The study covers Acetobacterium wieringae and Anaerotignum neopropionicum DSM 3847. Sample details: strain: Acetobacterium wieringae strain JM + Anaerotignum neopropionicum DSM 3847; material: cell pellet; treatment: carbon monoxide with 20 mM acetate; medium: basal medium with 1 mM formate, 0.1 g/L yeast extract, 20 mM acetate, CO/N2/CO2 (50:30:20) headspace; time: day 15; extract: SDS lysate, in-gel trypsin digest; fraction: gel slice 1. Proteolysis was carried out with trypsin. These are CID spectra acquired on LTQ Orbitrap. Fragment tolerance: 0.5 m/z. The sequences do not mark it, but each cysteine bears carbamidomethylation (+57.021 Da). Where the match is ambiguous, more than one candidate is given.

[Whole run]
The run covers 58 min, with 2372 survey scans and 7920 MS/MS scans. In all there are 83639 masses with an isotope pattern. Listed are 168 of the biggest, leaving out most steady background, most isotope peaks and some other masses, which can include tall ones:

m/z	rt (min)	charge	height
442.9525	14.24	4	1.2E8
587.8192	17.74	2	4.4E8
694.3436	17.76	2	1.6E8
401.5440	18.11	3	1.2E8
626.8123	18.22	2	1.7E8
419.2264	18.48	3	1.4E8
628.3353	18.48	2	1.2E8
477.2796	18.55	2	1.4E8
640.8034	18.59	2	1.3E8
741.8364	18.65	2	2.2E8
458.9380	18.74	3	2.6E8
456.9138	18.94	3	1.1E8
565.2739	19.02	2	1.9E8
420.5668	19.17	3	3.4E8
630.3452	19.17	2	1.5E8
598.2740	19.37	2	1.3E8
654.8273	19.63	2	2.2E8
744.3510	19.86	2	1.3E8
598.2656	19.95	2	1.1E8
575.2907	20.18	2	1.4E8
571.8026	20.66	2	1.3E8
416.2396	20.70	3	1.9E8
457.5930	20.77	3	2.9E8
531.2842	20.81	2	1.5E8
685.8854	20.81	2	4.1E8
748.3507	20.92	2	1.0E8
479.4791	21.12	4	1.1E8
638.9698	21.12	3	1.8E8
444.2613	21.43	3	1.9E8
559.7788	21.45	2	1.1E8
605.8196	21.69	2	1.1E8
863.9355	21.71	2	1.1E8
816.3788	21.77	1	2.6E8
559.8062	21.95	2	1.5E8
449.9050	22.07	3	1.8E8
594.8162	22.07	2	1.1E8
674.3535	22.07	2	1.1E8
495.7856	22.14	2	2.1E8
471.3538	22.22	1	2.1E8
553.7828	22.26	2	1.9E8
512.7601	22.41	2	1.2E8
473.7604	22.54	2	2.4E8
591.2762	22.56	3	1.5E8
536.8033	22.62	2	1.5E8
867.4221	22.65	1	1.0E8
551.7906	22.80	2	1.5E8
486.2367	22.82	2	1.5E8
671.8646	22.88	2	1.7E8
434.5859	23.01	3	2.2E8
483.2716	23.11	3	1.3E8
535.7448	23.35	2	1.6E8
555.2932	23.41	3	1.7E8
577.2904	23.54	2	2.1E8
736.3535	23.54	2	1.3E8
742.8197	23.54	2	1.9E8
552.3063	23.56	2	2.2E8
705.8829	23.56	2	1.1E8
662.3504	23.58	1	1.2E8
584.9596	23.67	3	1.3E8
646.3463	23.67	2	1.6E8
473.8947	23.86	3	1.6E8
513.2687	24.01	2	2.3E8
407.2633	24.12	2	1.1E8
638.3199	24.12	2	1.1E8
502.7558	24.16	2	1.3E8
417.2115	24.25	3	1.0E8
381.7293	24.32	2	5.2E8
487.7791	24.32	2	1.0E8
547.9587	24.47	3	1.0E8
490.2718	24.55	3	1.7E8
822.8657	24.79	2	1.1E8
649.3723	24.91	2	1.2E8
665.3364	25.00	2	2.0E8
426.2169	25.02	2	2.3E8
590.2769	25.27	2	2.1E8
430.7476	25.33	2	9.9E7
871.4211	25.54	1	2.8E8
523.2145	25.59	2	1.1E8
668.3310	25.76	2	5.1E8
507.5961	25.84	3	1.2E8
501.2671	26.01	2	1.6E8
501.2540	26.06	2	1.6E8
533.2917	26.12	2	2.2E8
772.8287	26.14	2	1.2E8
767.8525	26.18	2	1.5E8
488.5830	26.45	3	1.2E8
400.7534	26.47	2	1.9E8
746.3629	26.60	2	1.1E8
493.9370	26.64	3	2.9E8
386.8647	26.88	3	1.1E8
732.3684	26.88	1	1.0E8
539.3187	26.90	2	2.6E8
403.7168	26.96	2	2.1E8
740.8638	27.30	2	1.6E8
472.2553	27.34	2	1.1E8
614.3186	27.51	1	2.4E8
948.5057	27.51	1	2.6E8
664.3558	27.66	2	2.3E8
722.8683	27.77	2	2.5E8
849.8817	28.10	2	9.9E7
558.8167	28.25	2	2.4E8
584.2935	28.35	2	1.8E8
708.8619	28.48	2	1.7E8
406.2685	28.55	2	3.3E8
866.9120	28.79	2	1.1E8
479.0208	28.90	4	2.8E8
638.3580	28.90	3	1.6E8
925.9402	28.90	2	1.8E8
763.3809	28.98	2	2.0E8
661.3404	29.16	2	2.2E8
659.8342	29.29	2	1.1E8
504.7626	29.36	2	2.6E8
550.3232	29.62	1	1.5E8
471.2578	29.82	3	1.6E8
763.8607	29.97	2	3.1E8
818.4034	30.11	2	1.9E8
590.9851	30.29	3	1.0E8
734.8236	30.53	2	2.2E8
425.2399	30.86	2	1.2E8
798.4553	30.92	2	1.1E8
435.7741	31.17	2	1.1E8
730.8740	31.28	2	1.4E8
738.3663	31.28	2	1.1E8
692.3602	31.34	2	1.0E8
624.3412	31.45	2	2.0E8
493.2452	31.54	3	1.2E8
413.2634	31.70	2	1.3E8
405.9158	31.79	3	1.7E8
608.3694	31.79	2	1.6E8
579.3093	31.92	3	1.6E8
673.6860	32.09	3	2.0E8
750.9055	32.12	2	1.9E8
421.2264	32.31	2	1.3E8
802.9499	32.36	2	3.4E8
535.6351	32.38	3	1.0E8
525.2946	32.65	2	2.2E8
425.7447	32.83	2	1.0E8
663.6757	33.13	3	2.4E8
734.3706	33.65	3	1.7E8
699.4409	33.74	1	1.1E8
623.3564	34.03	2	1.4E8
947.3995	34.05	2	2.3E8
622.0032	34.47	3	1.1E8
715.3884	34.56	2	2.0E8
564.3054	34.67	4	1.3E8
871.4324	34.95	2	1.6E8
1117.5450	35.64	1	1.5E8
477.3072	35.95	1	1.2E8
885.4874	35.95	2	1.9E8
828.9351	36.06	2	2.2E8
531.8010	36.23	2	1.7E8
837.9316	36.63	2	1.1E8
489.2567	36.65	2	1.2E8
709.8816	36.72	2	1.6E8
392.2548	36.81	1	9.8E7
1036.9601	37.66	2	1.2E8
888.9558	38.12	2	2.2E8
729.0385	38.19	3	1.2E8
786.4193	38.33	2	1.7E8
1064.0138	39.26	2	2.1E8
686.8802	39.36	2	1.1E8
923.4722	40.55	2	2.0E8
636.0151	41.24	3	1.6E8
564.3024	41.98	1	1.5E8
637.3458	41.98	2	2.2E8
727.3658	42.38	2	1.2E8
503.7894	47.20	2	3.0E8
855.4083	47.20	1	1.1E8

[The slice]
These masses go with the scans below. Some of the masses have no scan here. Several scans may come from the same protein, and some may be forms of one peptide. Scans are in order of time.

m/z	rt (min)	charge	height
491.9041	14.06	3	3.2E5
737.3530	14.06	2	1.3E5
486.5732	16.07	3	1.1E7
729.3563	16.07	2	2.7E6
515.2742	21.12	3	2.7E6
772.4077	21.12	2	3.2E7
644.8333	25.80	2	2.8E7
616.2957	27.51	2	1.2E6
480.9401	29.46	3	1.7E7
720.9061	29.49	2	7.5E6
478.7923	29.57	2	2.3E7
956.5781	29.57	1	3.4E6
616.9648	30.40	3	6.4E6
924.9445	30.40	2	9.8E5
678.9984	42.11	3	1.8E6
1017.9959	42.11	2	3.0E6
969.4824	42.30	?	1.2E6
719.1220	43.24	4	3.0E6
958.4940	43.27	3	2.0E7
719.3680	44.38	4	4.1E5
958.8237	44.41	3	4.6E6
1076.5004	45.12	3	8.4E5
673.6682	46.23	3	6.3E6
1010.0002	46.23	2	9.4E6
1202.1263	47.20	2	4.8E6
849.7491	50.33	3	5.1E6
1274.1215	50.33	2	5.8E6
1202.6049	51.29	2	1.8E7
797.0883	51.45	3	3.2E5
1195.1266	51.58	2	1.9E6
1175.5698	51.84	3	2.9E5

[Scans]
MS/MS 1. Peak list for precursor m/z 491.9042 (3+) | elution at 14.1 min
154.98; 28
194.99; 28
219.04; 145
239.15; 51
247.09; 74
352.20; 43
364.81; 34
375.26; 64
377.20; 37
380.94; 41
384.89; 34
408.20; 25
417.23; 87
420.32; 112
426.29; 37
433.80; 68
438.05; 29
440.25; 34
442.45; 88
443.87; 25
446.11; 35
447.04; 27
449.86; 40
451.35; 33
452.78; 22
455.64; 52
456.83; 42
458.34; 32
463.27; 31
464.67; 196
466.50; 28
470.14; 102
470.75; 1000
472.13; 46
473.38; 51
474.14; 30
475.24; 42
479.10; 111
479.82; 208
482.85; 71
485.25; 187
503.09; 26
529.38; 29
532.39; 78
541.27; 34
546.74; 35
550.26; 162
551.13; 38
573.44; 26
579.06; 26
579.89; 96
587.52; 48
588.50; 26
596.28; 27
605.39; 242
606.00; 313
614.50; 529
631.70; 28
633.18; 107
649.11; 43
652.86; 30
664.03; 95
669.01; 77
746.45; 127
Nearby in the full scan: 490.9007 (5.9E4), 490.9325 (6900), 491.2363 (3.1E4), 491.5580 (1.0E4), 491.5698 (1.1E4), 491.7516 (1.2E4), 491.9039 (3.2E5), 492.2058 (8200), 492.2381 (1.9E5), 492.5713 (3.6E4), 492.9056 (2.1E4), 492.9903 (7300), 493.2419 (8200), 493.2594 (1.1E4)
Peptide candidates:
- M[Oxidation]VQDTHLTDAAQK, 0.99
Protein: Molybdopterin-dependent oxidoreductase (FXB42_01835, A0A5D0WW32, Acetobacterium wieringae)
Labelled peaks: 614.50 y11++, 605.39 y11-H2O++, 550.26 y10++, 219.04 a2, 746.45 y7, 633.18 y6, 664.03 y12++, 442.45 y8++, 417.23 y4, 532.39 y5, 247.09 b2, 375.26 b3

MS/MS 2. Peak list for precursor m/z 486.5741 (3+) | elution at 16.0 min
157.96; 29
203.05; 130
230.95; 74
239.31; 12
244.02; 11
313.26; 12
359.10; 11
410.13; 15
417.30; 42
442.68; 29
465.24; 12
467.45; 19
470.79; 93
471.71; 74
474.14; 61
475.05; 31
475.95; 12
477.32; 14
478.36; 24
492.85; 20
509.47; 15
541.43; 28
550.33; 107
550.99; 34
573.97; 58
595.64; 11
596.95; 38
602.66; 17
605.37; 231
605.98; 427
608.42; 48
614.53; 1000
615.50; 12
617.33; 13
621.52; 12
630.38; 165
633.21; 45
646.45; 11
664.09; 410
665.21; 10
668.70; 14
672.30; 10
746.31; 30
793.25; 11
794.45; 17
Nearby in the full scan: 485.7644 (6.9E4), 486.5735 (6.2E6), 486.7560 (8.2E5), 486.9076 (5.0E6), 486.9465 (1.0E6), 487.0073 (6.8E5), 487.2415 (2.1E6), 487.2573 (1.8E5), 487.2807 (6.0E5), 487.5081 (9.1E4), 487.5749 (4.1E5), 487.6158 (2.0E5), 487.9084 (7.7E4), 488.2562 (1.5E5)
Compared with scan 1, the neutral mass is about 15.99 Da lighter. The peaks in common include scan 1's y4, y6, y7, y10++, y11++ and y12++. Moved by the same mass: that scan's b2 to 230.95.
Peptide candidates:
- MVQDTHLTDAAQK, 0.99
Protein: Molybdopterin-dependent oxidoreductase (FXB42_01835, A0A5D0WW32, Acetobacterium wieringae)
Labelled peaks: 614.53 y11++, 664.09 y12++, 605.37 y11-H2O++, 203.05 a2, 550.33 y10++, 230.95 b2, 474.14 b4, 633.21 y6, 417.30 y4, 746.31 y7

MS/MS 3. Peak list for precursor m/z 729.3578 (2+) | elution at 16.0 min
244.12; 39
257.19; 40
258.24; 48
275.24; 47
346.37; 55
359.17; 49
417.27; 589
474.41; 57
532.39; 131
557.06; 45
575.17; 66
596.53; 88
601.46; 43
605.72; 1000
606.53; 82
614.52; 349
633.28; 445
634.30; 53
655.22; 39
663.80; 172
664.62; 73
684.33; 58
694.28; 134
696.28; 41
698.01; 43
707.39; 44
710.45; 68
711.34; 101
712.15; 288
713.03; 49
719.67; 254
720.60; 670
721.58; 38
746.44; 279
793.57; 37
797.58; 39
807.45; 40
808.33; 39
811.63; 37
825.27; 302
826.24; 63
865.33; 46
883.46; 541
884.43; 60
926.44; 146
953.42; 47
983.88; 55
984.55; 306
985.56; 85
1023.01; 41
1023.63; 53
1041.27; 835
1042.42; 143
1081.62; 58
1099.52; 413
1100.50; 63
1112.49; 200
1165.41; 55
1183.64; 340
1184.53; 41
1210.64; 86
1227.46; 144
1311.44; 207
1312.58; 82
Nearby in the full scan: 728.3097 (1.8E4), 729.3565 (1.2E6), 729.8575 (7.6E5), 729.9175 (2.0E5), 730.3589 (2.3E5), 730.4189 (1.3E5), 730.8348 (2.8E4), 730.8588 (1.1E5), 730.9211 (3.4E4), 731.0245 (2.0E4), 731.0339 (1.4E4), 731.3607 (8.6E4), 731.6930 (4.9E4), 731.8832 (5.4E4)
Same neutral mass as scan 2, at another charge and at about the same time. Recurring here: scan 2's y4, y6, y7, y11++ and y12++.
Peptide candidates:
- MVQDTHLTDAAQK, 0.99
Protein: Molybdopterin-dependent oxidoreductase (FXB42_01835, A0A5D0WW32, Acetobacterium wieringae)
Labelled peaks: 1041.27 b9, 720.60 p-H2O++, 417.27 y4, 883.46 y8, 633.28 y6, 1099.52 y10, 614.52 y11++, 1183.64 b11, 984.55 y9, 825.27 b7, 712.15 b6, 746.44 y7, 1311.44 b12, 1112.49 b10, 663.80 y12++, 926.44 b8, 1227.46 y11, 1042.42 b9 13C, 694.28 b6-H2O, 532.39 y5, 1210.64 y11-NH3, 985.56 y9 13C, 1312.58 b12 13C, 575.17 b5, 826.24 b7 13C, 1100.50 y10 13C, 884.43 y8 13C, 684.33 a6, 1081.62 y10-H2O, 346.37 y3, 1165.41 b11-H2O, 634.30 y6 13C, 1023.63 b9-H2O, 713.03 b6 13C, 359.17 b3, 258.24 y2-NH3, 275.24 y2, 865.33 y8-H2O, 1184.53 b11 13C, 807.45 b7-H2O, 257.19 y2-H2O

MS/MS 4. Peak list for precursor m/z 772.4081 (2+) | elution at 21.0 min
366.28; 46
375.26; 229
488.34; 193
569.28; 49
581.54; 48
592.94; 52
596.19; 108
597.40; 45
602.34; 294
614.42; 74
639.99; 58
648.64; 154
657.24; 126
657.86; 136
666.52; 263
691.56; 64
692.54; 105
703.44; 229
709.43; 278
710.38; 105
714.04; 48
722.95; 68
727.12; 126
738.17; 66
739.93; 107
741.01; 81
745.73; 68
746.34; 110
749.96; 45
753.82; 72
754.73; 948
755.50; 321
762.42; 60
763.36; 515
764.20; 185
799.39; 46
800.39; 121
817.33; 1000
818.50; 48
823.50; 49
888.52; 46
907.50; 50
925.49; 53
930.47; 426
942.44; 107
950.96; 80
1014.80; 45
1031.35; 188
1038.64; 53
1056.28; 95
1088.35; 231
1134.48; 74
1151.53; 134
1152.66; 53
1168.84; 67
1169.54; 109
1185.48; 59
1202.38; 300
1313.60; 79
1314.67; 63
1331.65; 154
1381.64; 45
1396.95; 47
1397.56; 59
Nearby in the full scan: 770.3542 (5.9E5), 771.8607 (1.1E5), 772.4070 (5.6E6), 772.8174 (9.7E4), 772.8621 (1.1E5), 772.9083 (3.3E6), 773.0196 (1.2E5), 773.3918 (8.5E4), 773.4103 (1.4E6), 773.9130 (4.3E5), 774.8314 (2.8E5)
Peptide candidates:
- VLENGTINTNLNNK, 0.99
Protein: Molybdopterin-dependent oxidoreductase (FXB42_01835, A0A5D0WW32, Acetobacterium wieringae)
Labelled peaks: 817.33 y7, 763.36 p-H2O++, 930.47 y8, 1202.38 y11, 602.34 y5, 709.43 b7-H2O, 666.52 y12++, 1088.35 y10, 703.44 y6, 375.26 y3, 488.34 y4, 1031.35 y9, 1331.65 y12, 1151.53 b11-H2O, 727.12 b7, 800.39 y7-NH3, 1169.54 b11, 596.19 b6-H2O, 942.44 b9, 1056.28 b10, 1313.60 y12-H2O, 614.42 b6, 722.95 y13++, 1397.56 b13, 1185.48 y11-NH3, 925.49 b9-NH3, 1038.64 b10-H2O, 823.50 b8-H2O, 818.50 y7 13C, 799.39 y7-H2O

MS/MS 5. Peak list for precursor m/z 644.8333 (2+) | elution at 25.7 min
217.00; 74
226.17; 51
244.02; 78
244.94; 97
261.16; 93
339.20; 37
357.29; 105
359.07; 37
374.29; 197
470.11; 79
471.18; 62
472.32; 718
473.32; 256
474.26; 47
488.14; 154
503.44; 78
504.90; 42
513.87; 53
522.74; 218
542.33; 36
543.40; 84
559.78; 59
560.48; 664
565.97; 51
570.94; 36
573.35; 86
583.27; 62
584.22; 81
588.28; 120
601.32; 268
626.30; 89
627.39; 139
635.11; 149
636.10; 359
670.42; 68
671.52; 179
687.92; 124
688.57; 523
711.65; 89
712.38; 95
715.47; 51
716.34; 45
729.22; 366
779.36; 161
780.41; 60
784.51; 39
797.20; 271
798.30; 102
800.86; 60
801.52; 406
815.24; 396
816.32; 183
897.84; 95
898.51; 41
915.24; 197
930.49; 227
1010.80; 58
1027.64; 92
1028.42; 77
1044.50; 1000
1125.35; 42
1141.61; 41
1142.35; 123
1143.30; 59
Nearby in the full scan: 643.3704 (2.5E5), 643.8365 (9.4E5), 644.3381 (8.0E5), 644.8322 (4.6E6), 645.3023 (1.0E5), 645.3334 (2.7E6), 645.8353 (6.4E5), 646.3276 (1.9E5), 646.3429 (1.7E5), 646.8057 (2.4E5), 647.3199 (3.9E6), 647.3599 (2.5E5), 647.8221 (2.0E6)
Peptide candidates:
- LMNEIQGELNK, 0.99
Protein: Molybdopterin-dependent oxidoreductase (FXB42_01835, A0A5D0WW32, Acetobacterium wieringae)
Labelled peaks: 1044.50 y9, 560.48 y5, 688.57 y6, 801.52 y7, 729.22 b6, 636.10 p-H2O++, 601.32 b5, 930.49 y8, 522.74 y9++, 915.24 b8, 374.29 y3, 488.14 b4, 1142.35 b10, 588.28 y10++, 357.29 y3-NH3, 244.94 b2, 712.38 b6-NH3, 261.16 y2, 584.22 b5-NH3, 470.11 b4-H2O, 503.44 y4, 244.02 y2-NH3, 217.00 a2, 670.42 y6-H2O, 583.27 b5-H2O, 1143.30 b10 13C, 898.51 b8-NH3, 784.51 y7-NH3, 359.07 b3, 542.33 y5-H2O

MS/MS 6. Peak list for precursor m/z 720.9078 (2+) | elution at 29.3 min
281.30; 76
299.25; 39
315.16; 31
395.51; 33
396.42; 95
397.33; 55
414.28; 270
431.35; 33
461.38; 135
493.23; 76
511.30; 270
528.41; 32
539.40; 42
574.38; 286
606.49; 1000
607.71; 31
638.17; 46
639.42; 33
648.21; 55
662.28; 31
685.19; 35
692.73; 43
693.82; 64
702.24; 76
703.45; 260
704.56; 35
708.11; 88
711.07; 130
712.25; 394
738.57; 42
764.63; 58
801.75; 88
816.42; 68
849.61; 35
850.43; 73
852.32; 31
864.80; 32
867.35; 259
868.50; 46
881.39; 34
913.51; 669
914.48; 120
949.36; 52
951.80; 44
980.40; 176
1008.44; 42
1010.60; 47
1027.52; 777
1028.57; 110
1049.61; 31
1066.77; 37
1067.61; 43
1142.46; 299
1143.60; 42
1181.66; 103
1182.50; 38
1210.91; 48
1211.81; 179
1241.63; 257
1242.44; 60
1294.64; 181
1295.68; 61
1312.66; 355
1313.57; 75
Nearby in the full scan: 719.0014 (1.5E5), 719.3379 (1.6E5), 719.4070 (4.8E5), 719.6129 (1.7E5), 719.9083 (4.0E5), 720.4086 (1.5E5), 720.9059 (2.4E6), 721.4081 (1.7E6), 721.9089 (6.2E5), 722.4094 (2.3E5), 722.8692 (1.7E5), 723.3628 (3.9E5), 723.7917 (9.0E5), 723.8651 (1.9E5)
Peptide candidates:
- KAVDNPLELSNLK, 0.99
Protein: Molybdopterin-dependent oxidoreductase (FXB42_01835, A0A5D0WW32, Acetobacterium wieringae)
Labelled peaks: 1027.52 y9, 913.51 y8, 712.25 p-H2O++, 1312.66 y12, 1142.46 y10, 574.38 y5, 414.28 b4, 511.30 b5-NH3, 703.45 y6, 867.35 b8, 1241.63 y11, 1294.64 b12, 980.40 b9, 461.38 y4, 914.48 y8 13C, 1028.57 y9 13C, 1181.66 b11, 396.42 b4-H2O, 281.30 b3-H2O, 1313.57 y12 13C, 850.43 b8-NH3, 816.42 y7, 1242.44 y11 13C, 1010.60 y9-NH3, 868.50 b8 13C, 1067.61 b10, 738.57 b7, 1143.60 y10 13C, 299.25 b3, 1182.50 b11 13C, 704.56 y6 13C, 528.41 b5, 1049.61 b10-H2O

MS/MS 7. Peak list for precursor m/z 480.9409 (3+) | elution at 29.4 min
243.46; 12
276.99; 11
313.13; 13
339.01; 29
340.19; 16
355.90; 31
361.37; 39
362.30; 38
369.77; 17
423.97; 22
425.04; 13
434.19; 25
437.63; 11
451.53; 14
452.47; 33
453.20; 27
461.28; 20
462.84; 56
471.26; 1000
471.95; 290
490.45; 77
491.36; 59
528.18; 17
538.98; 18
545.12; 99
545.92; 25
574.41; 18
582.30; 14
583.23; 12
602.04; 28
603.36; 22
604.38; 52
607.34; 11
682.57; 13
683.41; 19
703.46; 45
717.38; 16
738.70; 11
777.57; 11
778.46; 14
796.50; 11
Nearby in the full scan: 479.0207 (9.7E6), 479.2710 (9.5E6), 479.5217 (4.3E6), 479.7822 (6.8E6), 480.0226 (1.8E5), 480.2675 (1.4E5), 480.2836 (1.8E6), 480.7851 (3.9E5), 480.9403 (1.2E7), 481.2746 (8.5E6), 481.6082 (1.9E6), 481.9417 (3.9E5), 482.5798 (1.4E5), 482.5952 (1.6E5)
Peptide candidates:
- KAVDNPLELSNLK, 0.90
Protein: Molybdopterin-dependent oxidoreductase (FXB42_01835, A0A5D0WW32, Acetobacterium wieringae)
Labelled peaks: 703.46 y6, 434.19 b8++

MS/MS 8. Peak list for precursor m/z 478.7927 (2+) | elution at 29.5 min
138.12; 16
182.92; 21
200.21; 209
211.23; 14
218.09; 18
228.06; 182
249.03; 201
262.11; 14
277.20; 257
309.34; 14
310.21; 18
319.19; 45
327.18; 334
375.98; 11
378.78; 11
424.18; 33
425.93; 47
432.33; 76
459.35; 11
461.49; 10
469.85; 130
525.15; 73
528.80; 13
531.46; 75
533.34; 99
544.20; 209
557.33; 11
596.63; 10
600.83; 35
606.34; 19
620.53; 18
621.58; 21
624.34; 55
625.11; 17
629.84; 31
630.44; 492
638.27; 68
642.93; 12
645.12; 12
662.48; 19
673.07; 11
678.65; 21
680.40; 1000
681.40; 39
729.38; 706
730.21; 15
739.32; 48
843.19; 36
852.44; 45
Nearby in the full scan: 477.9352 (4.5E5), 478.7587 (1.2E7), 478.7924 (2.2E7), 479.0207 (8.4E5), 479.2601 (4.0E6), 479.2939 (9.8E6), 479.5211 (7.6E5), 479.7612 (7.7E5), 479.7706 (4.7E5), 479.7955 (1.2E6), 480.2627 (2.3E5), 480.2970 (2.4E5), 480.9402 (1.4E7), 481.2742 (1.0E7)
Peptide candidates:
- NLVVVLGDK, 0.99
Protein: Molybdopterin-dependent oxidoreductase (FXB42_01835, A0A5D0WW32, Acetobacterium wieringae)
Labelled peaks: 729.38 y7, 630.44 y6, 327.18 b3, 200.21 a2, 228.06 b2, 469.85 p-H2O++, 432.33 y4, 531.46 y5, 525.15 b5, 638.27 b6, 319.19 y3, 730.21 y7 13C

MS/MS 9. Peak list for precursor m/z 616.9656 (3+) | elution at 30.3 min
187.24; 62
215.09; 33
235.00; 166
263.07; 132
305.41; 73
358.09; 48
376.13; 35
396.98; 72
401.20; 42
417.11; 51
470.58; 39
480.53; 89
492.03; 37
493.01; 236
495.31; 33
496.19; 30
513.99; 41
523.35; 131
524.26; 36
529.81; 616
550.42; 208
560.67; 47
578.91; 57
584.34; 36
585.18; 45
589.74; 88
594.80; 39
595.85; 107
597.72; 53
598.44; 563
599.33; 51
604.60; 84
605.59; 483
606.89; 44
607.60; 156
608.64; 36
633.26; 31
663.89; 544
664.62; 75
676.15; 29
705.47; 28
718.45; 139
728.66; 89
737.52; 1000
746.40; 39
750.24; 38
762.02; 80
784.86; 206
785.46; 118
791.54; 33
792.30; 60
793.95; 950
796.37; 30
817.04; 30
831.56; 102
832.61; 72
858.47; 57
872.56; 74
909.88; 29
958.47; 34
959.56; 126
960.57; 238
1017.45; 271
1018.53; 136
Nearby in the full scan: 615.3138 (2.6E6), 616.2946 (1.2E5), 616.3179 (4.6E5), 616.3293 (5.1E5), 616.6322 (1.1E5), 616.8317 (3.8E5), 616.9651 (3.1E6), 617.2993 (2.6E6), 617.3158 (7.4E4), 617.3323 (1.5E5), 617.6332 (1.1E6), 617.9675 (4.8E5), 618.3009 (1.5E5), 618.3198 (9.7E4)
Relative to scan 1, this peptide measures about 375.18 Da heavier. The peaks in common include scan 1's y4, y6, y7, y10++ and y12++. Moved by the same mass: that scan's b3 to 750.24 (b6 here).
Peptide candidates:
- DFLM[Oxidation]VQDTHLTDAAQK, 0.99
Protein: Molybdopterin-dependent oxidoreductase (FXB42_01835, A0A5D0WW32, Acetobacterium wieringae)
Labelled peaks: 737.52 y13++, 793.95 y14++, 529.81 y14+++, 663.89 y12++, 493.01 y9++, 550.42 y10++, 784.86 y14-H2O++, 235.00 a2, 263.07 b2, 523.35 b4, 417.11 y4, 358.09 b3-H2O, 746.40 y7, 750.24 b6, 524.26 b4 13C, 376.13 b3, 633.26 y6

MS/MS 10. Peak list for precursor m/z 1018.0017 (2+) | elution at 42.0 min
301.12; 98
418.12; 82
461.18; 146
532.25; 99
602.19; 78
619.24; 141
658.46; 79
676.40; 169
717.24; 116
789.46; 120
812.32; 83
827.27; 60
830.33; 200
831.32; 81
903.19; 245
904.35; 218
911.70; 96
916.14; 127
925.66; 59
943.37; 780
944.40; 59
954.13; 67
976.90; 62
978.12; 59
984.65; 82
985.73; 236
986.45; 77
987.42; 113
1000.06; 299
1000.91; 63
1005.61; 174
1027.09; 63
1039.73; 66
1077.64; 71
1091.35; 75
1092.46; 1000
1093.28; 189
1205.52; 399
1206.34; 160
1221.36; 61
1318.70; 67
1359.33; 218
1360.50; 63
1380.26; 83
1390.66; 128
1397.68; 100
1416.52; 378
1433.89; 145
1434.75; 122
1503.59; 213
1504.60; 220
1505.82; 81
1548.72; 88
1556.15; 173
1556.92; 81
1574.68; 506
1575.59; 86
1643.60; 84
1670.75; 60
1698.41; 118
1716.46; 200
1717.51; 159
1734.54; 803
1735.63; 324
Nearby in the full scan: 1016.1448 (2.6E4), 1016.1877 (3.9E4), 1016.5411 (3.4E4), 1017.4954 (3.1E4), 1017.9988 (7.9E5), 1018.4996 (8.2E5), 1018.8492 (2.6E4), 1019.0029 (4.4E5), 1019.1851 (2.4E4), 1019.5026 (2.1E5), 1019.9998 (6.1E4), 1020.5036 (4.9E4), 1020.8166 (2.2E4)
Peptide candidates:
- M[Oxidation]AQAIADILSTDLGSACPGK, 0.99
Protein: Molybdopterin-dependent oxidoreductase (FXB42_01835, A0A5D0WW32, Acetobacterium wieringae)
Labelled peaks: 1092.46 y11, 1734.54 b17, 943.37 b9, 1574.68 b16, 1205.52 y12, 1416.52 b14, 1735.63 b17 13C, 1504.60 y15, 1503.59 b15, 830.33 b8, 1093.28 y11 13C, 1005.61 y10, 676.40 y7, 1206.34 y12 13C, 461.18 y4, 619.24 y6, 789.46 y8, 717.24 b7, 987.42 y10-H2O, 532.25 y5, 301.12 y3, 1575.59 b16 13C, 812.32 b8-H2O, 418.12 b4, 831.32 b8 13C, 1318.70 y13, 1670.75 y17-H2O

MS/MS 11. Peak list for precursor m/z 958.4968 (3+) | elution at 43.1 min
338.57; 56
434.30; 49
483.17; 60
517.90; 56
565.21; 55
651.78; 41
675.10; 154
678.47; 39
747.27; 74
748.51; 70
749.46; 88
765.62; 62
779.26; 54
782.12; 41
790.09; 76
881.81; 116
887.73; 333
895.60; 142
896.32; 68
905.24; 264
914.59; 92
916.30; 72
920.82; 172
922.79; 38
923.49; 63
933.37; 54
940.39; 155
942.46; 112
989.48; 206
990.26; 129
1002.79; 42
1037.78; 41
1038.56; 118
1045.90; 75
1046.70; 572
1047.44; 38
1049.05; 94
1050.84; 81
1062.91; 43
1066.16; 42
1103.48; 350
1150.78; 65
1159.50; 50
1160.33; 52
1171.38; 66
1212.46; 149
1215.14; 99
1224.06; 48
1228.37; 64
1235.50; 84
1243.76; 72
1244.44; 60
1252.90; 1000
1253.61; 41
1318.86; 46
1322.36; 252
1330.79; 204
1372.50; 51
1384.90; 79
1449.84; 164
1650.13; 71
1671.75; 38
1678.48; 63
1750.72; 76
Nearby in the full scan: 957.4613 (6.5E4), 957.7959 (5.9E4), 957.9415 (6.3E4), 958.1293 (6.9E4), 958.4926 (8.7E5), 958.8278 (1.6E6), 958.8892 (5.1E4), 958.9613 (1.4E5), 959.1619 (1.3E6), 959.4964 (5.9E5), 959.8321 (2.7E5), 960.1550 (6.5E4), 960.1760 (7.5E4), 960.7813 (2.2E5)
Peptide candidates:
- NVGVGELLNGLQTETGETALKPYQEGR, 0.99
Protein: Molybdopterin-dependent oxidoreductase (FXB42_01835, A0A5D0WW32, Acetobacterium wieringae)
Labelled peaks: 1252.90 y23++, 1046.70 y19++, 1103.48 y20++, 887.73 y25+++, 989.48 y18++, 1330.79 y25++ or y12-H2O, 920.82 y26+++, 1449.84 y13, 675.10 y12++, 895.60 y16-H2O++, 942.46 b19++, 1215.14 y22-H2O++, 749.46 y6, 790.09 y14++, 1243.76 y23-H2O++, 1150.78 y21-H2O++, 765.62 b8-NH3, 1224.06 y22++, 1037.78 y19-H2O++

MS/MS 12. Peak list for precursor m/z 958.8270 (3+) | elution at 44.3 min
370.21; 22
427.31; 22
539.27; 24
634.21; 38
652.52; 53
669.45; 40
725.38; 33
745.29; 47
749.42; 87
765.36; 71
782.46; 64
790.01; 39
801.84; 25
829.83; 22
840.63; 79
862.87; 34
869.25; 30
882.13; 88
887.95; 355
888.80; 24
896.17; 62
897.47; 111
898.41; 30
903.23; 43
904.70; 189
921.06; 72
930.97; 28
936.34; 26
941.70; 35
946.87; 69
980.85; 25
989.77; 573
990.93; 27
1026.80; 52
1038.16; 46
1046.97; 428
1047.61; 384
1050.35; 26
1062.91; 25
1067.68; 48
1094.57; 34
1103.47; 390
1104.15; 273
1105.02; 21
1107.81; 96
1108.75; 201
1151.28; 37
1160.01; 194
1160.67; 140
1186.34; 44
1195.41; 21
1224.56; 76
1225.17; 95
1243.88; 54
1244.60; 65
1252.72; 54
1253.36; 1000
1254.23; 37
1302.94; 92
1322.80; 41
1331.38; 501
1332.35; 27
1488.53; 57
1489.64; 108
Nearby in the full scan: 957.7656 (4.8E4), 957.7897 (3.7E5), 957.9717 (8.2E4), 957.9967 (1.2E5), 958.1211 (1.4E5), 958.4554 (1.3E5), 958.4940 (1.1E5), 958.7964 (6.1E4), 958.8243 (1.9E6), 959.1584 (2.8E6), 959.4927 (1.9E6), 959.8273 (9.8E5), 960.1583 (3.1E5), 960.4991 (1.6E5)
Relative to scan 11, the neutral mass is about 0.99 Da heavier. Recurring here: scan 11's y6, y14++, y18++, y19++, y20++, y22++, y23++ and y25+++.
Peptide candidates:
- NVGVGELLN[Deamidated]GLQTETGETALKPYQEGR, 0.98
Protein: Molybdopterin-dependent oxidoreductase (FXB42_01835, A0A5D0WW32, Acetobacterium wieringae)
Labelled peaks: 1253.36 y23++, 989.77 y18++, 1331.38 y25++, 1046.97 y19++, 1103.47 y20++, 887.95 y25+++, 1160.01 y21++, 904.70 y16++, 897.47 b9, 1302.94 y24++, 882.13 y25-H2O+++ or y25-NH3+++, 749.42 y6, 840.63 y15++, 1224.56 y22++, 765.36 b8-NH3, 782.46 b8, 1067.68 b11, 669.45 b7, 790.01 y14++, 634.21 y5-H2O, 725.38 y13++, 898.41 b9 13C, 539.27 b6-NH3, 370.21 b4, 427.31 b5

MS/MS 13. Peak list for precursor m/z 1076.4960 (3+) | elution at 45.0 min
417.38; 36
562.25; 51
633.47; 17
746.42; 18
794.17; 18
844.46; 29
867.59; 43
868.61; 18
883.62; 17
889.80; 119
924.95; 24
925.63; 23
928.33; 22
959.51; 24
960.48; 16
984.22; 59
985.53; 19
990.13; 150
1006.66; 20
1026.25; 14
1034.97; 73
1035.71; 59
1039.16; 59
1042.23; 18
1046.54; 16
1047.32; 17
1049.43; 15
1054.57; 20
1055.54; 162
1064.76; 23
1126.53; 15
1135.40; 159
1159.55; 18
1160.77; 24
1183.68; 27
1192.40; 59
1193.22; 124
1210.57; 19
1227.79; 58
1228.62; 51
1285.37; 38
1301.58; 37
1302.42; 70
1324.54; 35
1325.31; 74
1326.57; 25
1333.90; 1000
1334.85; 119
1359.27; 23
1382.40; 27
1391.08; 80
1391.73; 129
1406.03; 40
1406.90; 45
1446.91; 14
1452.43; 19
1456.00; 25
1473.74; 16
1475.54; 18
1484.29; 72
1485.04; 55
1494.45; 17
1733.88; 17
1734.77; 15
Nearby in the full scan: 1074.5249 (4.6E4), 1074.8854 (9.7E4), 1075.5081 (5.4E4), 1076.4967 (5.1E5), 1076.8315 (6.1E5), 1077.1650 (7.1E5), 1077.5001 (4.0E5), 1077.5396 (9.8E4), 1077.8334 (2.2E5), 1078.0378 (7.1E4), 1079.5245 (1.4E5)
Peptide candidates:
- LFGEDPNADLSGYDFLM[Oxidation]VQDTHLTDAAQK, 0.99
Protein: Molybdopterin-dependent oxidoreductase (FXB42_01835, A0A5D0WW32, Acetobacterium wieringae)
Labelled peaks: 1333.90 y24++, 1055.54 b10-NH3, 1135.40 y20++, 990.13 y27+++, 889.80 y24+++, 1391.08 y25++, 1034.97 y18++, 1484.29 y27++, 1227.79 y11, 1228.62 y11 13C, 562.25 b5, 867.59 y15++, 1406.03 b25++, 1285.37 y23++, 417.38 y4, 844.46 b8, 1183.68 y21-H2O++, 1456.00 y26++, 1326.57 y12, 959.51 b9, 924.95 y16++, 1054.57 b10-H2O, 1006.66 y17++, 1733.88 y15, 960.48 b9 13C, 1734.77 y15 13C

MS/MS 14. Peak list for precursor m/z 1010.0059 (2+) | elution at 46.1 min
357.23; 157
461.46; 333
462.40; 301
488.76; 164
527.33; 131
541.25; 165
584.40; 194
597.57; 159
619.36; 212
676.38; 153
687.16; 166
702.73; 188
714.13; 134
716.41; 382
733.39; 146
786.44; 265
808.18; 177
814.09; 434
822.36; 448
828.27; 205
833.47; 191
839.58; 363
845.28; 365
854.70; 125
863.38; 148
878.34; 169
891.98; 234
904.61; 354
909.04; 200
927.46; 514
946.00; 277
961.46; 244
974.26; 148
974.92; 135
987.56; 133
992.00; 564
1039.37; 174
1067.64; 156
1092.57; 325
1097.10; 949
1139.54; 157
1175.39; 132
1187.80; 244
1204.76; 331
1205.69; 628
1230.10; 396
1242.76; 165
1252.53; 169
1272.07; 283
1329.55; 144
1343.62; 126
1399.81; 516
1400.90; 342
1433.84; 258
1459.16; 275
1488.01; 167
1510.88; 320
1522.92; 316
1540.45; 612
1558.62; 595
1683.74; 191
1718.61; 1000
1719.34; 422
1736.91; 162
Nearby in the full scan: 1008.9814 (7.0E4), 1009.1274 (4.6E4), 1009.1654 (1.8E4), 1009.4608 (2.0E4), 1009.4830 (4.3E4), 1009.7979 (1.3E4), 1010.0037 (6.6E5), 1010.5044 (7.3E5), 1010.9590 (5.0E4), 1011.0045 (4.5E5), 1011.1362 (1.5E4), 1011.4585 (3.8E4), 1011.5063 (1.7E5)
Relative to scan 10, this peptide measures about 15.99 Da lighter. The peaks in common include that scan's y4, y6, y7, y11 and y12. Shifted by that mass: that scan's b9 to 927.46, b16 to 1558.62.
Peptide candidates:
- MAQAIADILSTDLGSACPGK, 0.99
Protein: Molybdopterin-dependent oxidoreductase (FXB42_01835, A0A5D0WW32, Acetobacterium wieringae)
Labelled peaks: 1205.69 y12, 1558.62 b16, 927.46 b9, 845.28 y17++, 904.61 y9, 461.46 y4, 1092.57 y11, 786.44 a8, 1433.84 y14, 619.36 y6, 909.04 y18++, 676.38 y7, 987.56 y10-H2O, 1343.62 b13

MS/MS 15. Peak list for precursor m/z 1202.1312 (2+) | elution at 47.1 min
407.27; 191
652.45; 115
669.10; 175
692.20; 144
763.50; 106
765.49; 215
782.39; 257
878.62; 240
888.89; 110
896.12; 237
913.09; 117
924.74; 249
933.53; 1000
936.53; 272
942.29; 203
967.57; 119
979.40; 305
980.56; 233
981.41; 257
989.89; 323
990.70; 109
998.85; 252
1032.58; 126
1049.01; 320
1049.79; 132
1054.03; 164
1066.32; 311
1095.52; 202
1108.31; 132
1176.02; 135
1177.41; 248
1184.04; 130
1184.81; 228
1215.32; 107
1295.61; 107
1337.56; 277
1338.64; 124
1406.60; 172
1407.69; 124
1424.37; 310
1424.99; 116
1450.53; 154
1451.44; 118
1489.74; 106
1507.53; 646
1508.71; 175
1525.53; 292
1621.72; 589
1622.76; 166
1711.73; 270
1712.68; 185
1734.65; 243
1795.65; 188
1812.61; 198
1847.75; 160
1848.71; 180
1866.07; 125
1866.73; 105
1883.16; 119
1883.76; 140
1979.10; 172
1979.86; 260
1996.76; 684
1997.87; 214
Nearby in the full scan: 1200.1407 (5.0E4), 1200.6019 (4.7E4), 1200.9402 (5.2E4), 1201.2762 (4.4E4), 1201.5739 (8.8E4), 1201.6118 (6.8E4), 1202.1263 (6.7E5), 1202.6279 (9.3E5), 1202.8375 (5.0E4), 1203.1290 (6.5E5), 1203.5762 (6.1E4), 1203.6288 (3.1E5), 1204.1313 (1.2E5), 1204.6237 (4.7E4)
Compared with scan 12, this peptide measures about 471.21 Da lighter. Recurring here: scan 12's b7 and b8. Moved by the same mass, divided by the ion's charge: scan 12's y25++ to 1095.52 (y21++ here).
Peptide candidates:
- NVGVGELLNGLQTETGETALKPY, 0.98
Protein: Molybdopterin-dependent oxidoreductase (FXB42_01835, A0A5D0WW32, Acetobacterium wieringae)
Labelled peaks: 1996.76 b20, 1507.53 y14, 1621.72 y15, 1066.32 b11, 1424.37 b14, 979.40 y9, 1525.53 b15, 1337.56 y12, 1711.73 b17, 1979.86 b20-NH3, 782.39 b8, 1177.41 b12-NH3, 1734.65 y16, 896.12 b9, 980.56 y9 13C, 1997.87 b20 13C, 1095.52 y21++, 1812.61 b18, 1795.65 b18-NH3, 1712.68 b17 13C, 1848.71 y17 13C, 1508.71 y14 13C, 669.10 b7, 1406.60 b14-H2O, 1622.76 y15 13C, 1847.75 y17, 1450.53 y13, 692.20 y6, 1883.76 b19, 1108.31 y10, 1338.64 y12 13C, 1407.69 b14-H2O 13C, 1451.44 y13 13C, 1295.61 b13, 1866.73 b19-NH3

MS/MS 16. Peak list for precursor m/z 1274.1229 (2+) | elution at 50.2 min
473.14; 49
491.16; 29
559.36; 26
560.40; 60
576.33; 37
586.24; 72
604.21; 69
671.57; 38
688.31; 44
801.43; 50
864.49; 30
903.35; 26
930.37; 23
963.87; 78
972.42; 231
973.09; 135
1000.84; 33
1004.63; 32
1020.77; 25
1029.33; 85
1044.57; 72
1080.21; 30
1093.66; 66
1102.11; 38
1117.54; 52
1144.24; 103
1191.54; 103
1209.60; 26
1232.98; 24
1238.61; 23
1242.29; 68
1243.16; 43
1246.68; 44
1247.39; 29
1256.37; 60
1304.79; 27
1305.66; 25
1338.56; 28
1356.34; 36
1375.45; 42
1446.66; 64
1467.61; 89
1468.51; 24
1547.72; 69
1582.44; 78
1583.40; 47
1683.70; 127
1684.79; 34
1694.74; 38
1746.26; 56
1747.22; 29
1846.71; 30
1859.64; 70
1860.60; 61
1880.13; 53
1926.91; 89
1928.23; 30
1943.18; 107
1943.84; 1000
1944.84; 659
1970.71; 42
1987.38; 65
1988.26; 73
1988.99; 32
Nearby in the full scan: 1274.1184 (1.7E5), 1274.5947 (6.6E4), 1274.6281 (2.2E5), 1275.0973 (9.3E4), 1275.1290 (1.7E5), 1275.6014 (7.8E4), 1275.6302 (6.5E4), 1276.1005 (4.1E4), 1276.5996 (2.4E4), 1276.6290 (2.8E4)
Compared with scan 5, this peptide measures about 1258.58 Da heavier. Recurring here: scan 5's y5, y6, y7, y8 and y9. Moved by the same mass: that scan's b5 to 1859.64 (b15 here).
Peptide candidates:
- LFTEIPYTDYLM[Oxidation]NEIQGELNK, 0.99
Protein: Molybdopterin-dependent oxidoreductase (FXB42_01835, A0A5D0WW32, Acetobacterium wieringae)
Labelled peaks: 1943.84 y16, 1944.84 y16 13C, 972.42 y16++, 1683.70 y14, 1191.54 y10, 1144.24 y19++, 1926.91 y16-NH3, 1467.61 y12, 1029.33 y17++, 586.24 b5-H2O, 1044.57 y9, 1859.64 b15, 604.21 b5, 1093.66 y18++, 1860.60 b15 13C, 560.40 y5, 801.43 y7, 473.14 b4-H2O, 688.31 y6, 1970.71 b16-NH3, 576.33 a5, 1684.79 y14 13C, 1846.71 y15, 864.49 b7, 491.16 b4, 1338.56 b11-H2O, 1468.51 y12 13C, 930.37 y8

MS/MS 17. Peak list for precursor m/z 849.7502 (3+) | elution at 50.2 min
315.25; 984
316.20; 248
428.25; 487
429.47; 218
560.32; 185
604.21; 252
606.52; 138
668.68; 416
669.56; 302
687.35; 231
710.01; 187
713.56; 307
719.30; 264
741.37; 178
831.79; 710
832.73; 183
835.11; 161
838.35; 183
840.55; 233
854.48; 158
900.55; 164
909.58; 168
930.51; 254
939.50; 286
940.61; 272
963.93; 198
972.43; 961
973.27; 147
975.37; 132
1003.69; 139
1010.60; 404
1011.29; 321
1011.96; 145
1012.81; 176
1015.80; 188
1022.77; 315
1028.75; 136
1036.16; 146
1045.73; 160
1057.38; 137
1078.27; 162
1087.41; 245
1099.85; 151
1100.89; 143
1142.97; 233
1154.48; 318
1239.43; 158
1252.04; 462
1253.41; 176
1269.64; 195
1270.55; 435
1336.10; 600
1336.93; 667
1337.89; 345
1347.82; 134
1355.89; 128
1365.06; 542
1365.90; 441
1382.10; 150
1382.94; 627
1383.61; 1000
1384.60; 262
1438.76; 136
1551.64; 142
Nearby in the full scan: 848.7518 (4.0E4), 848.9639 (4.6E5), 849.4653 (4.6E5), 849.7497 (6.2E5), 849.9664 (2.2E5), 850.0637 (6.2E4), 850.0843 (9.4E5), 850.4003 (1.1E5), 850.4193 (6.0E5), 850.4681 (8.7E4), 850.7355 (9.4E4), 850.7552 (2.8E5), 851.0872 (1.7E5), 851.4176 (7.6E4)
Same neutral mass as scan 16, at another charge and at about the same time. Shared peaks include that scan's b5, y5, y8 and y16++.
Peptide candidates:
- LFTEIPYTDYLM[Oxidation]NEIQGELNK, 0.60
Protein: Molybdopterin-dependent oxidoreductase (FXB42_01835, A0A5D0WW32, Acetobacterium wieringae), if the peptide is right
Labelled peaks: 972.43 y16++, 1022.77 b17++, 930.51 y8, 604.21 b5, 1087.41 b18++, 560.32 y5

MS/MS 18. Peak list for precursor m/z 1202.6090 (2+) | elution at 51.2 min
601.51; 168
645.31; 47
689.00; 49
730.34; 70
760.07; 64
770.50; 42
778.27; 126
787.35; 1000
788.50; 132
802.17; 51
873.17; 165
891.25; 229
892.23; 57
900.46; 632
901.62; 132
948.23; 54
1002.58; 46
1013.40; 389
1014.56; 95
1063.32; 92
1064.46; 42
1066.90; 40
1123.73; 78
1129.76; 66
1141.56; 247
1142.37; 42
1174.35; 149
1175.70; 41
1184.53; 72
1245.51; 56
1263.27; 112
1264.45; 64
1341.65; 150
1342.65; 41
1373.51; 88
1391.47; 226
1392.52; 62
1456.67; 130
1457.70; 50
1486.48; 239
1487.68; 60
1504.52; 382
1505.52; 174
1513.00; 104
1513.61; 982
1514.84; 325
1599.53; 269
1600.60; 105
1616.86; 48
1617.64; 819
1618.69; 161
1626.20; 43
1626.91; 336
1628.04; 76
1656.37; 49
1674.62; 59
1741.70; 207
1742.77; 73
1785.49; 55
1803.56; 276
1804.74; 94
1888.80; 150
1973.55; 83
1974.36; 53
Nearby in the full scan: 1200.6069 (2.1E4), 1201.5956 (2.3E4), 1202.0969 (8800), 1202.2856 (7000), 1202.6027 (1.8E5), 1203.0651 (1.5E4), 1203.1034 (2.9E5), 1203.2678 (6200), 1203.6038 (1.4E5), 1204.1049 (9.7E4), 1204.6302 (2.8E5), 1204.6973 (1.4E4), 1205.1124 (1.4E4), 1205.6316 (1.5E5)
Peptide candidates:
- ASLEDFDIGDEAQIIGEGLVNAK, 0.90
Protein: Molybdopterin-dependent oxidoreductase (FXB42_01835, A0A5D0WW32, Acetobacterium wieringae)
Labelled peaks: 787.35 y8, 1513.61 y15, 1617.64 b15, 900.46 y9, 1013.40 y10, 1504.52 b14, 1626.91 y16, 1803.56 b17, 1141.56 y11, 1486.48 b14-H2O, 891.25 b8, 1391.47 b13, 1741.70 y17, 1505.52 b14 13C, 873.17 b8-H2O, 1618.69 b15 13C, 1341.65 y13, 1888.80 y18, 1174.35 b11-H2O, 901.62 y9 13C, 788.50 y8 13C, 1456.67 y14, 778.27 b7, 1014.56 y10 13C, 1804.74 b17 13C, 1063.32 b10, 1373.51 b13-H2O, 1628.04 y16 13C, 1742.77 y17 13C, 730.34 y7, 760.07 b7-H2O, 1392.52 b13 13C, 1674.62 b16, 892.23 b8 13C, 1245.51 b12-H2O, 948.23 b9, 1457.70 y14 13C, 645.31 b6-H2O, 1002.58 y19++, 1142.37 y11 13C, 1064.46 b10 13C, 1342.65 y13 13C, 1066.90 y20++

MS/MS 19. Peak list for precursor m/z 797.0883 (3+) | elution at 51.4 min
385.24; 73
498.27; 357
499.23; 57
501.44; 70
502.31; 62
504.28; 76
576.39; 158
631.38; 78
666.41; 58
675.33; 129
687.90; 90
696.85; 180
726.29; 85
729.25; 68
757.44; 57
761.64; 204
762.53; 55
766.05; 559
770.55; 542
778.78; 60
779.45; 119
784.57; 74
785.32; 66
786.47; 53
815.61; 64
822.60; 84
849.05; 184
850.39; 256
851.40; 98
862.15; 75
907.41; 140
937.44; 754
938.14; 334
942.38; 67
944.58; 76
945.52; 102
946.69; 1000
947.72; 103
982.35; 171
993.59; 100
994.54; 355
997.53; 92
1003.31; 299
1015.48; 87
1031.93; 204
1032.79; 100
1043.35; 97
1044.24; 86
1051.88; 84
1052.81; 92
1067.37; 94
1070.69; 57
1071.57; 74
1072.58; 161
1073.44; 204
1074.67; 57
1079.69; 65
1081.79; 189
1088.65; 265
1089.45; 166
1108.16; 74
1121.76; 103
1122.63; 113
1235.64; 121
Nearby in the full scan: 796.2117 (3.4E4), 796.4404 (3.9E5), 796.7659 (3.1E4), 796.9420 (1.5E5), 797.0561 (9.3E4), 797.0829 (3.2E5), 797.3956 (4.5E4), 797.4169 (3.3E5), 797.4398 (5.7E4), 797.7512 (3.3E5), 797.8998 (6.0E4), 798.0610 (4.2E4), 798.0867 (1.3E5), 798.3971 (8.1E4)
Peptide candidates:
- ADVVLPALAFPEVSGTFVNTEGR, 0.99
Protein: Molybdopterin-dependent oxidoreductase (FXB42_01835, A0A5D0WW32, Acetobacterium wieringae)
Labelled peaks: 946.69 y18++, 937.44 y18-H2O++, 770.55 y14++, 498.27 b5, 1003.31 y19++, 850.39 b9, 849.05 b17-H2O++, 696.85 y13++, 576.39 y5, 907.41 b18++, 675.33 y6, 779.45 b8, 851.40 b9 13C, 1067.37 y10, 997.53 b10, 1052.81 y20++, 687.90 y13-H2O++, 1015.48 b20++, 784.57 b16++, 1108.16 b22++, 385.24 b4, 1079.69 b21++, 666.41 b7, 499.23 b5 13C, 1070.69 b21-H2O++

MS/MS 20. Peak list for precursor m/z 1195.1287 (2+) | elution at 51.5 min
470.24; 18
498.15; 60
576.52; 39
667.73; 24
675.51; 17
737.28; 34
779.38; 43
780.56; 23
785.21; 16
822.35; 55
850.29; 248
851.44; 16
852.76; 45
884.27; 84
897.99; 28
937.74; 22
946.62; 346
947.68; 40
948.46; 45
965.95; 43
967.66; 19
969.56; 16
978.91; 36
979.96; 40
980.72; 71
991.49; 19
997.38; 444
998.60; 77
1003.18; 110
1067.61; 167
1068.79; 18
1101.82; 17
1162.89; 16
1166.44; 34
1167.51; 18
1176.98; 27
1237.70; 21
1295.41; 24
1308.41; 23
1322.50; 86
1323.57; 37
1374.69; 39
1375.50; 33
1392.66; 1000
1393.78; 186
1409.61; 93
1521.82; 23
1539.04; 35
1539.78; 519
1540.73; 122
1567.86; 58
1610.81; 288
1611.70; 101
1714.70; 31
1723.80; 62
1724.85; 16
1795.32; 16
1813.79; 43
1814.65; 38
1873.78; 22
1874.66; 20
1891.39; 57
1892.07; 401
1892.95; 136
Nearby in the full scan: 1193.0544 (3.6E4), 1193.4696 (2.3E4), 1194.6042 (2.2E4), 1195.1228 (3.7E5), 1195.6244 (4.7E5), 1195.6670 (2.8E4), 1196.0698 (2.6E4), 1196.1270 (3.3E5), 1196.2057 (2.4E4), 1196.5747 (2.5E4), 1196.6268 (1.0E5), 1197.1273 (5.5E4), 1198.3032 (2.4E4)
The same neutral mass as scan 19, in a different charge state and at about the same time. Shared peaks include scan 19's b5, b8, b9, b10, y10, y18++ and y19++.
Peptide candidates:
- ADVVLPALAFPEVSGTFVNTEGR, 0.99
Protein: Molybdopterin-dependent oxidoreductase (FXB42_01835, A0A5D0WW32, Acetobacterium wieringae)
Labelled peaks: 1392.66 y13, 1539.78 y14, 997.38 b10, 1892.07 y18, 946.62 y18++, 1610.81 y15, 850.29 b9, 1393.78 y13 13C, 1067.61 y10, 1892.95 y18 13C, 1540.73 y14 13C, 1003.18 y19++, 1611.70 y15 13C, 1409.61 b14, 1322.50 b13, 1723.80 y16, 498.15 b5, 1567.86 b16, 822.35 y7, 1813.79 b18, 779.38 b8, 1374.69 y13-H2O, 1814.65 b18 13C, 1323.57 b13 13C, 1166.44 y11, 1375.50 y13-H2O 13C, 1714.70 b17, 897.99 y17++, 1295.41 y12, 780.56 b8 13C, 1521.82 y14-H2O, 1873.78 y18-H2O, 1874.66 y18-H2O 13C, 1068.79 y10 13C, 1167.51 y11 13C, 1724.85 y16 13C, 851.44 b9 13C

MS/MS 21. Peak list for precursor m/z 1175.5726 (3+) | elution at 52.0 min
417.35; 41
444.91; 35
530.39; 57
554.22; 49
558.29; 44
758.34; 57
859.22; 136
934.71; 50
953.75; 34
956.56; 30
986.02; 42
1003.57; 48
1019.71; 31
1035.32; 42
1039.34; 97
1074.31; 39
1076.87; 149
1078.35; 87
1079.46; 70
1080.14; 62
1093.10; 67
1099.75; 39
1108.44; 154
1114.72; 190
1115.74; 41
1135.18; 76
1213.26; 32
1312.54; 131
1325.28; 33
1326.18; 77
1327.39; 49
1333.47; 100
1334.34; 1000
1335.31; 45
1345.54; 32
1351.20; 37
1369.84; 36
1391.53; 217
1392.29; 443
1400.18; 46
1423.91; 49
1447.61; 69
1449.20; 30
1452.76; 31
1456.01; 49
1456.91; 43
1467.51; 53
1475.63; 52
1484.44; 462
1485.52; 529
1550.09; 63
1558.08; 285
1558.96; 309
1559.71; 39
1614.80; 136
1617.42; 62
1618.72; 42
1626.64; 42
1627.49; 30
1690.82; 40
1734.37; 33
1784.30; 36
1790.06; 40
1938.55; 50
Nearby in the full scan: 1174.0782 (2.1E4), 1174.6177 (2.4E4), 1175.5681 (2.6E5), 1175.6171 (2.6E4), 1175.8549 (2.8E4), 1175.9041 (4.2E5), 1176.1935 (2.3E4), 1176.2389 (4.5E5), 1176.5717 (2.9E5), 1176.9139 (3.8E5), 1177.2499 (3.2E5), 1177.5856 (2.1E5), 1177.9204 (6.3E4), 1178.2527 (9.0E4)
Against scan 13, the neutral mass is about 297.23 Da heavier. Shared peaks include that scan's y4, y18++, y20++, y24++, y25++, y26++ and y27++. Moved by the same mass: that scan's b5 to 859.22 (b8 here).
Peptide candidates:
- ALLLFGEDPNADLSGYDFLM[Oxidation]VQDTHLTDAAQK, 0.90
Protein: Molybdopterin-dependent oxidoreductase (FXB42_01835, A0A5D0WW32, Acetobacterium wieringae)
Labelled peaks: 1484.44 y27++, 1558.08 y28++, 1391.53 y25++, 1108.44 y30-H2O+++, 1076.87 y29+++, 859.22 b8, 1312.54 b24-H2O++, 1333.47 y24++, 1078.35 y19++, 1135.18 y20++, 530.39 a5, 1456.01 y26++, 558.29 b5, 1035.32 y18++, 417.35 y4, 1369.84 b13, 956.56 b9

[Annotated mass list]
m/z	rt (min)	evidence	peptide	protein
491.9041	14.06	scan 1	M[Oxidation]VQDTHLTDAAQK	Molybdopterin-dependent oxidoreductase (A0A5D0WW32)
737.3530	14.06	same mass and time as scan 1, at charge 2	M[Oxidation]VQDTHLTDAAQK	Molybdopterin-dependent oxidoreductase (A0A5D0WW32)
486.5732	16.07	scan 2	MVQDTHLTDAAQK	Molybdopterin-dependent oxidoreductase (A0A5D0WW32)
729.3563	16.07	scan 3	MVQDTHLTDAAQK	Molybdopterin-dependent oxidoreductase (A0A5D0WW32)
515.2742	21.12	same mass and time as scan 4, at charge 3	VLENGTINTNLNNK	Molybdopterin-dependent oxidoreductase (A0A5D0WW32)
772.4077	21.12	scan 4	VLENGTINTNLNNK	Molybdopterin-dependent oxidoreductase (A0A5D0WW32)
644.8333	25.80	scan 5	LMNEIQGELNK	Molybdopterin-dependent oxidoreductase (A0A5D0WW32)
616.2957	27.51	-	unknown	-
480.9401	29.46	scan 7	KAVDNPLELSNLK	Molybdopterin-dependent oxidoreductase (A0A5D0WW32)
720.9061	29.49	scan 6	KAVDNPLELSNLK	Molybdopterin-dependent oxidoreductase (A0A5D0WW32)
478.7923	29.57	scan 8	NLVVVLGDK	Molybdopterin-dependent oxidoreductase (A0A5D0WW32)
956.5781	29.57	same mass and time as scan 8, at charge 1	NLVVVLGDK	Molybdopterin-dependent oxidoreductase (A0A5D0WW32)
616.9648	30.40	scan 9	DFLM[Oxidation]VQDTHLTDAAQK	Molybdopterin-dependent oxidoreductase (A0A5D0WW32)
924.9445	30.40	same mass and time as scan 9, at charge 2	DFLM[Oxidation]VQDTHLTDAAQK	Molybdopterin-dependent oxidoreductase (A0A5D0WW32)
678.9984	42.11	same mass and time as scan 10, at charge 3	M[Oxidation]AQAIADILSTDLGSACPGK	Molybdopterin-dependent oxidoreductase (A0A5D0WW32)
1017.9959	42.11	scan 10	M[Oxidation]AQAIADILSTDLGSACPGK	Molybdopterin-dependent oxidoreductase (A0A5D0WW32)
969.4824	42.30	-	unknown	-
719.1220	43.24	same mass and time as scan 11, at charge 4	NVGVGELLNGLQTETGETALKPYQEGR	Molybdopterin-dependent oxidoreductase (A0A5D0WW32)
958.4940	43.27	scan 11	NVGVGELLNGLQTETGETALKPYQEGR	Molybdopterin-dependent oxidoreductase (A0A5D0WW32)
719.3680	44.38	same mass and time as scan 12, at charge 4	NVGVGELLN[Deamidated]GLQTETGETALKPYQEGR	Molybdopterin-dependent oxidoreductase (A0A5D0WW32)
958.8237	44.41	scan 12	NVGVGELLN[Deamidated]GLQTETGETALKPYQEGR	Molybdopterin-dependent oxidoreductase (A0A5D0WW32)
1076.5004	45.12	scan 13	LFGEDPNADLSGYDFLM[Oxidation]VQDTHLTDAAQK	Molybdopterin-dependent oxidoreductase (A0A5D0WW32)
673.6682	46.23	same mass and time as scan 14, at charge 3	MAQAIADILSTDLGSACPGK	Molybdopterin-dependent oxidoreductase (A0A5D0WW32)
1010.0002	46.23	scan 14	MAQAIADILSTDLGSACPGK	Molybdopterin-dependent oxidoreductase (A0A5D0WW32)
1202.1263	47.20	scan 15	NVGVGELLNGLQTETGETALKPY	Molybdopterin-dependent oxidoreductase (A0A5D0WW32)
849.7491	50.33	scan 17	LFTEIPYTDYLM[Oxidation]NEIQGELNK (uncertain)	Molybdopterin-dependent oxidoreductase (A0A5D0WW32), if the peptide is right
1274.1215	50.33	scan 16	LFTEIPYTDYLM[Oxidation]NEIQGELNK	Molybdopterin-dependent oxidoreductase (A0A5D0WW32)
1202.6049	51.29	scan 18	ASLEDFDIGDEAQIIGEGLVNAK	Molybdopterin-dependent oxidoreductase (A0A5D0WW32)
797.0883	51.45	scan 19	ADVVLPALAFPEVSGTFVNTEGR	Molybdopterin-dependent oxidoreductase (A0A5D0WW32)
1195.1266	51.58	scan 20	ADVVLPALAFPEVSGTFVNTEGR	Molybdopterin-dependent oxidoreductase (A0A5D0WW32)
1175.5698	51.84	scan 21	ALLLFGEDPNADLSGYDFLM[Oxidation]VQDTHLTDAAQK	Molybdopterin-dependent oxidoreductase (A0A5D0WW32)

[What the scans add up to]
- Scans 1, 2, 3, 4, 5, 6, 7, 8, 9, 10, 11, 12, 13, 14, 15, 16, 18, 19, 20 and 21: 14 peptides of Molybdopterin-dependent oxidoreductase (FXB42_01835, A0A5D0WW32, Acetobacterium wieringae). These scans cover residues 909-922, 927-958, 1014-1068, 1074-1106 and 1120-1167 of its 1171 residues. Scan 17 may belong here too.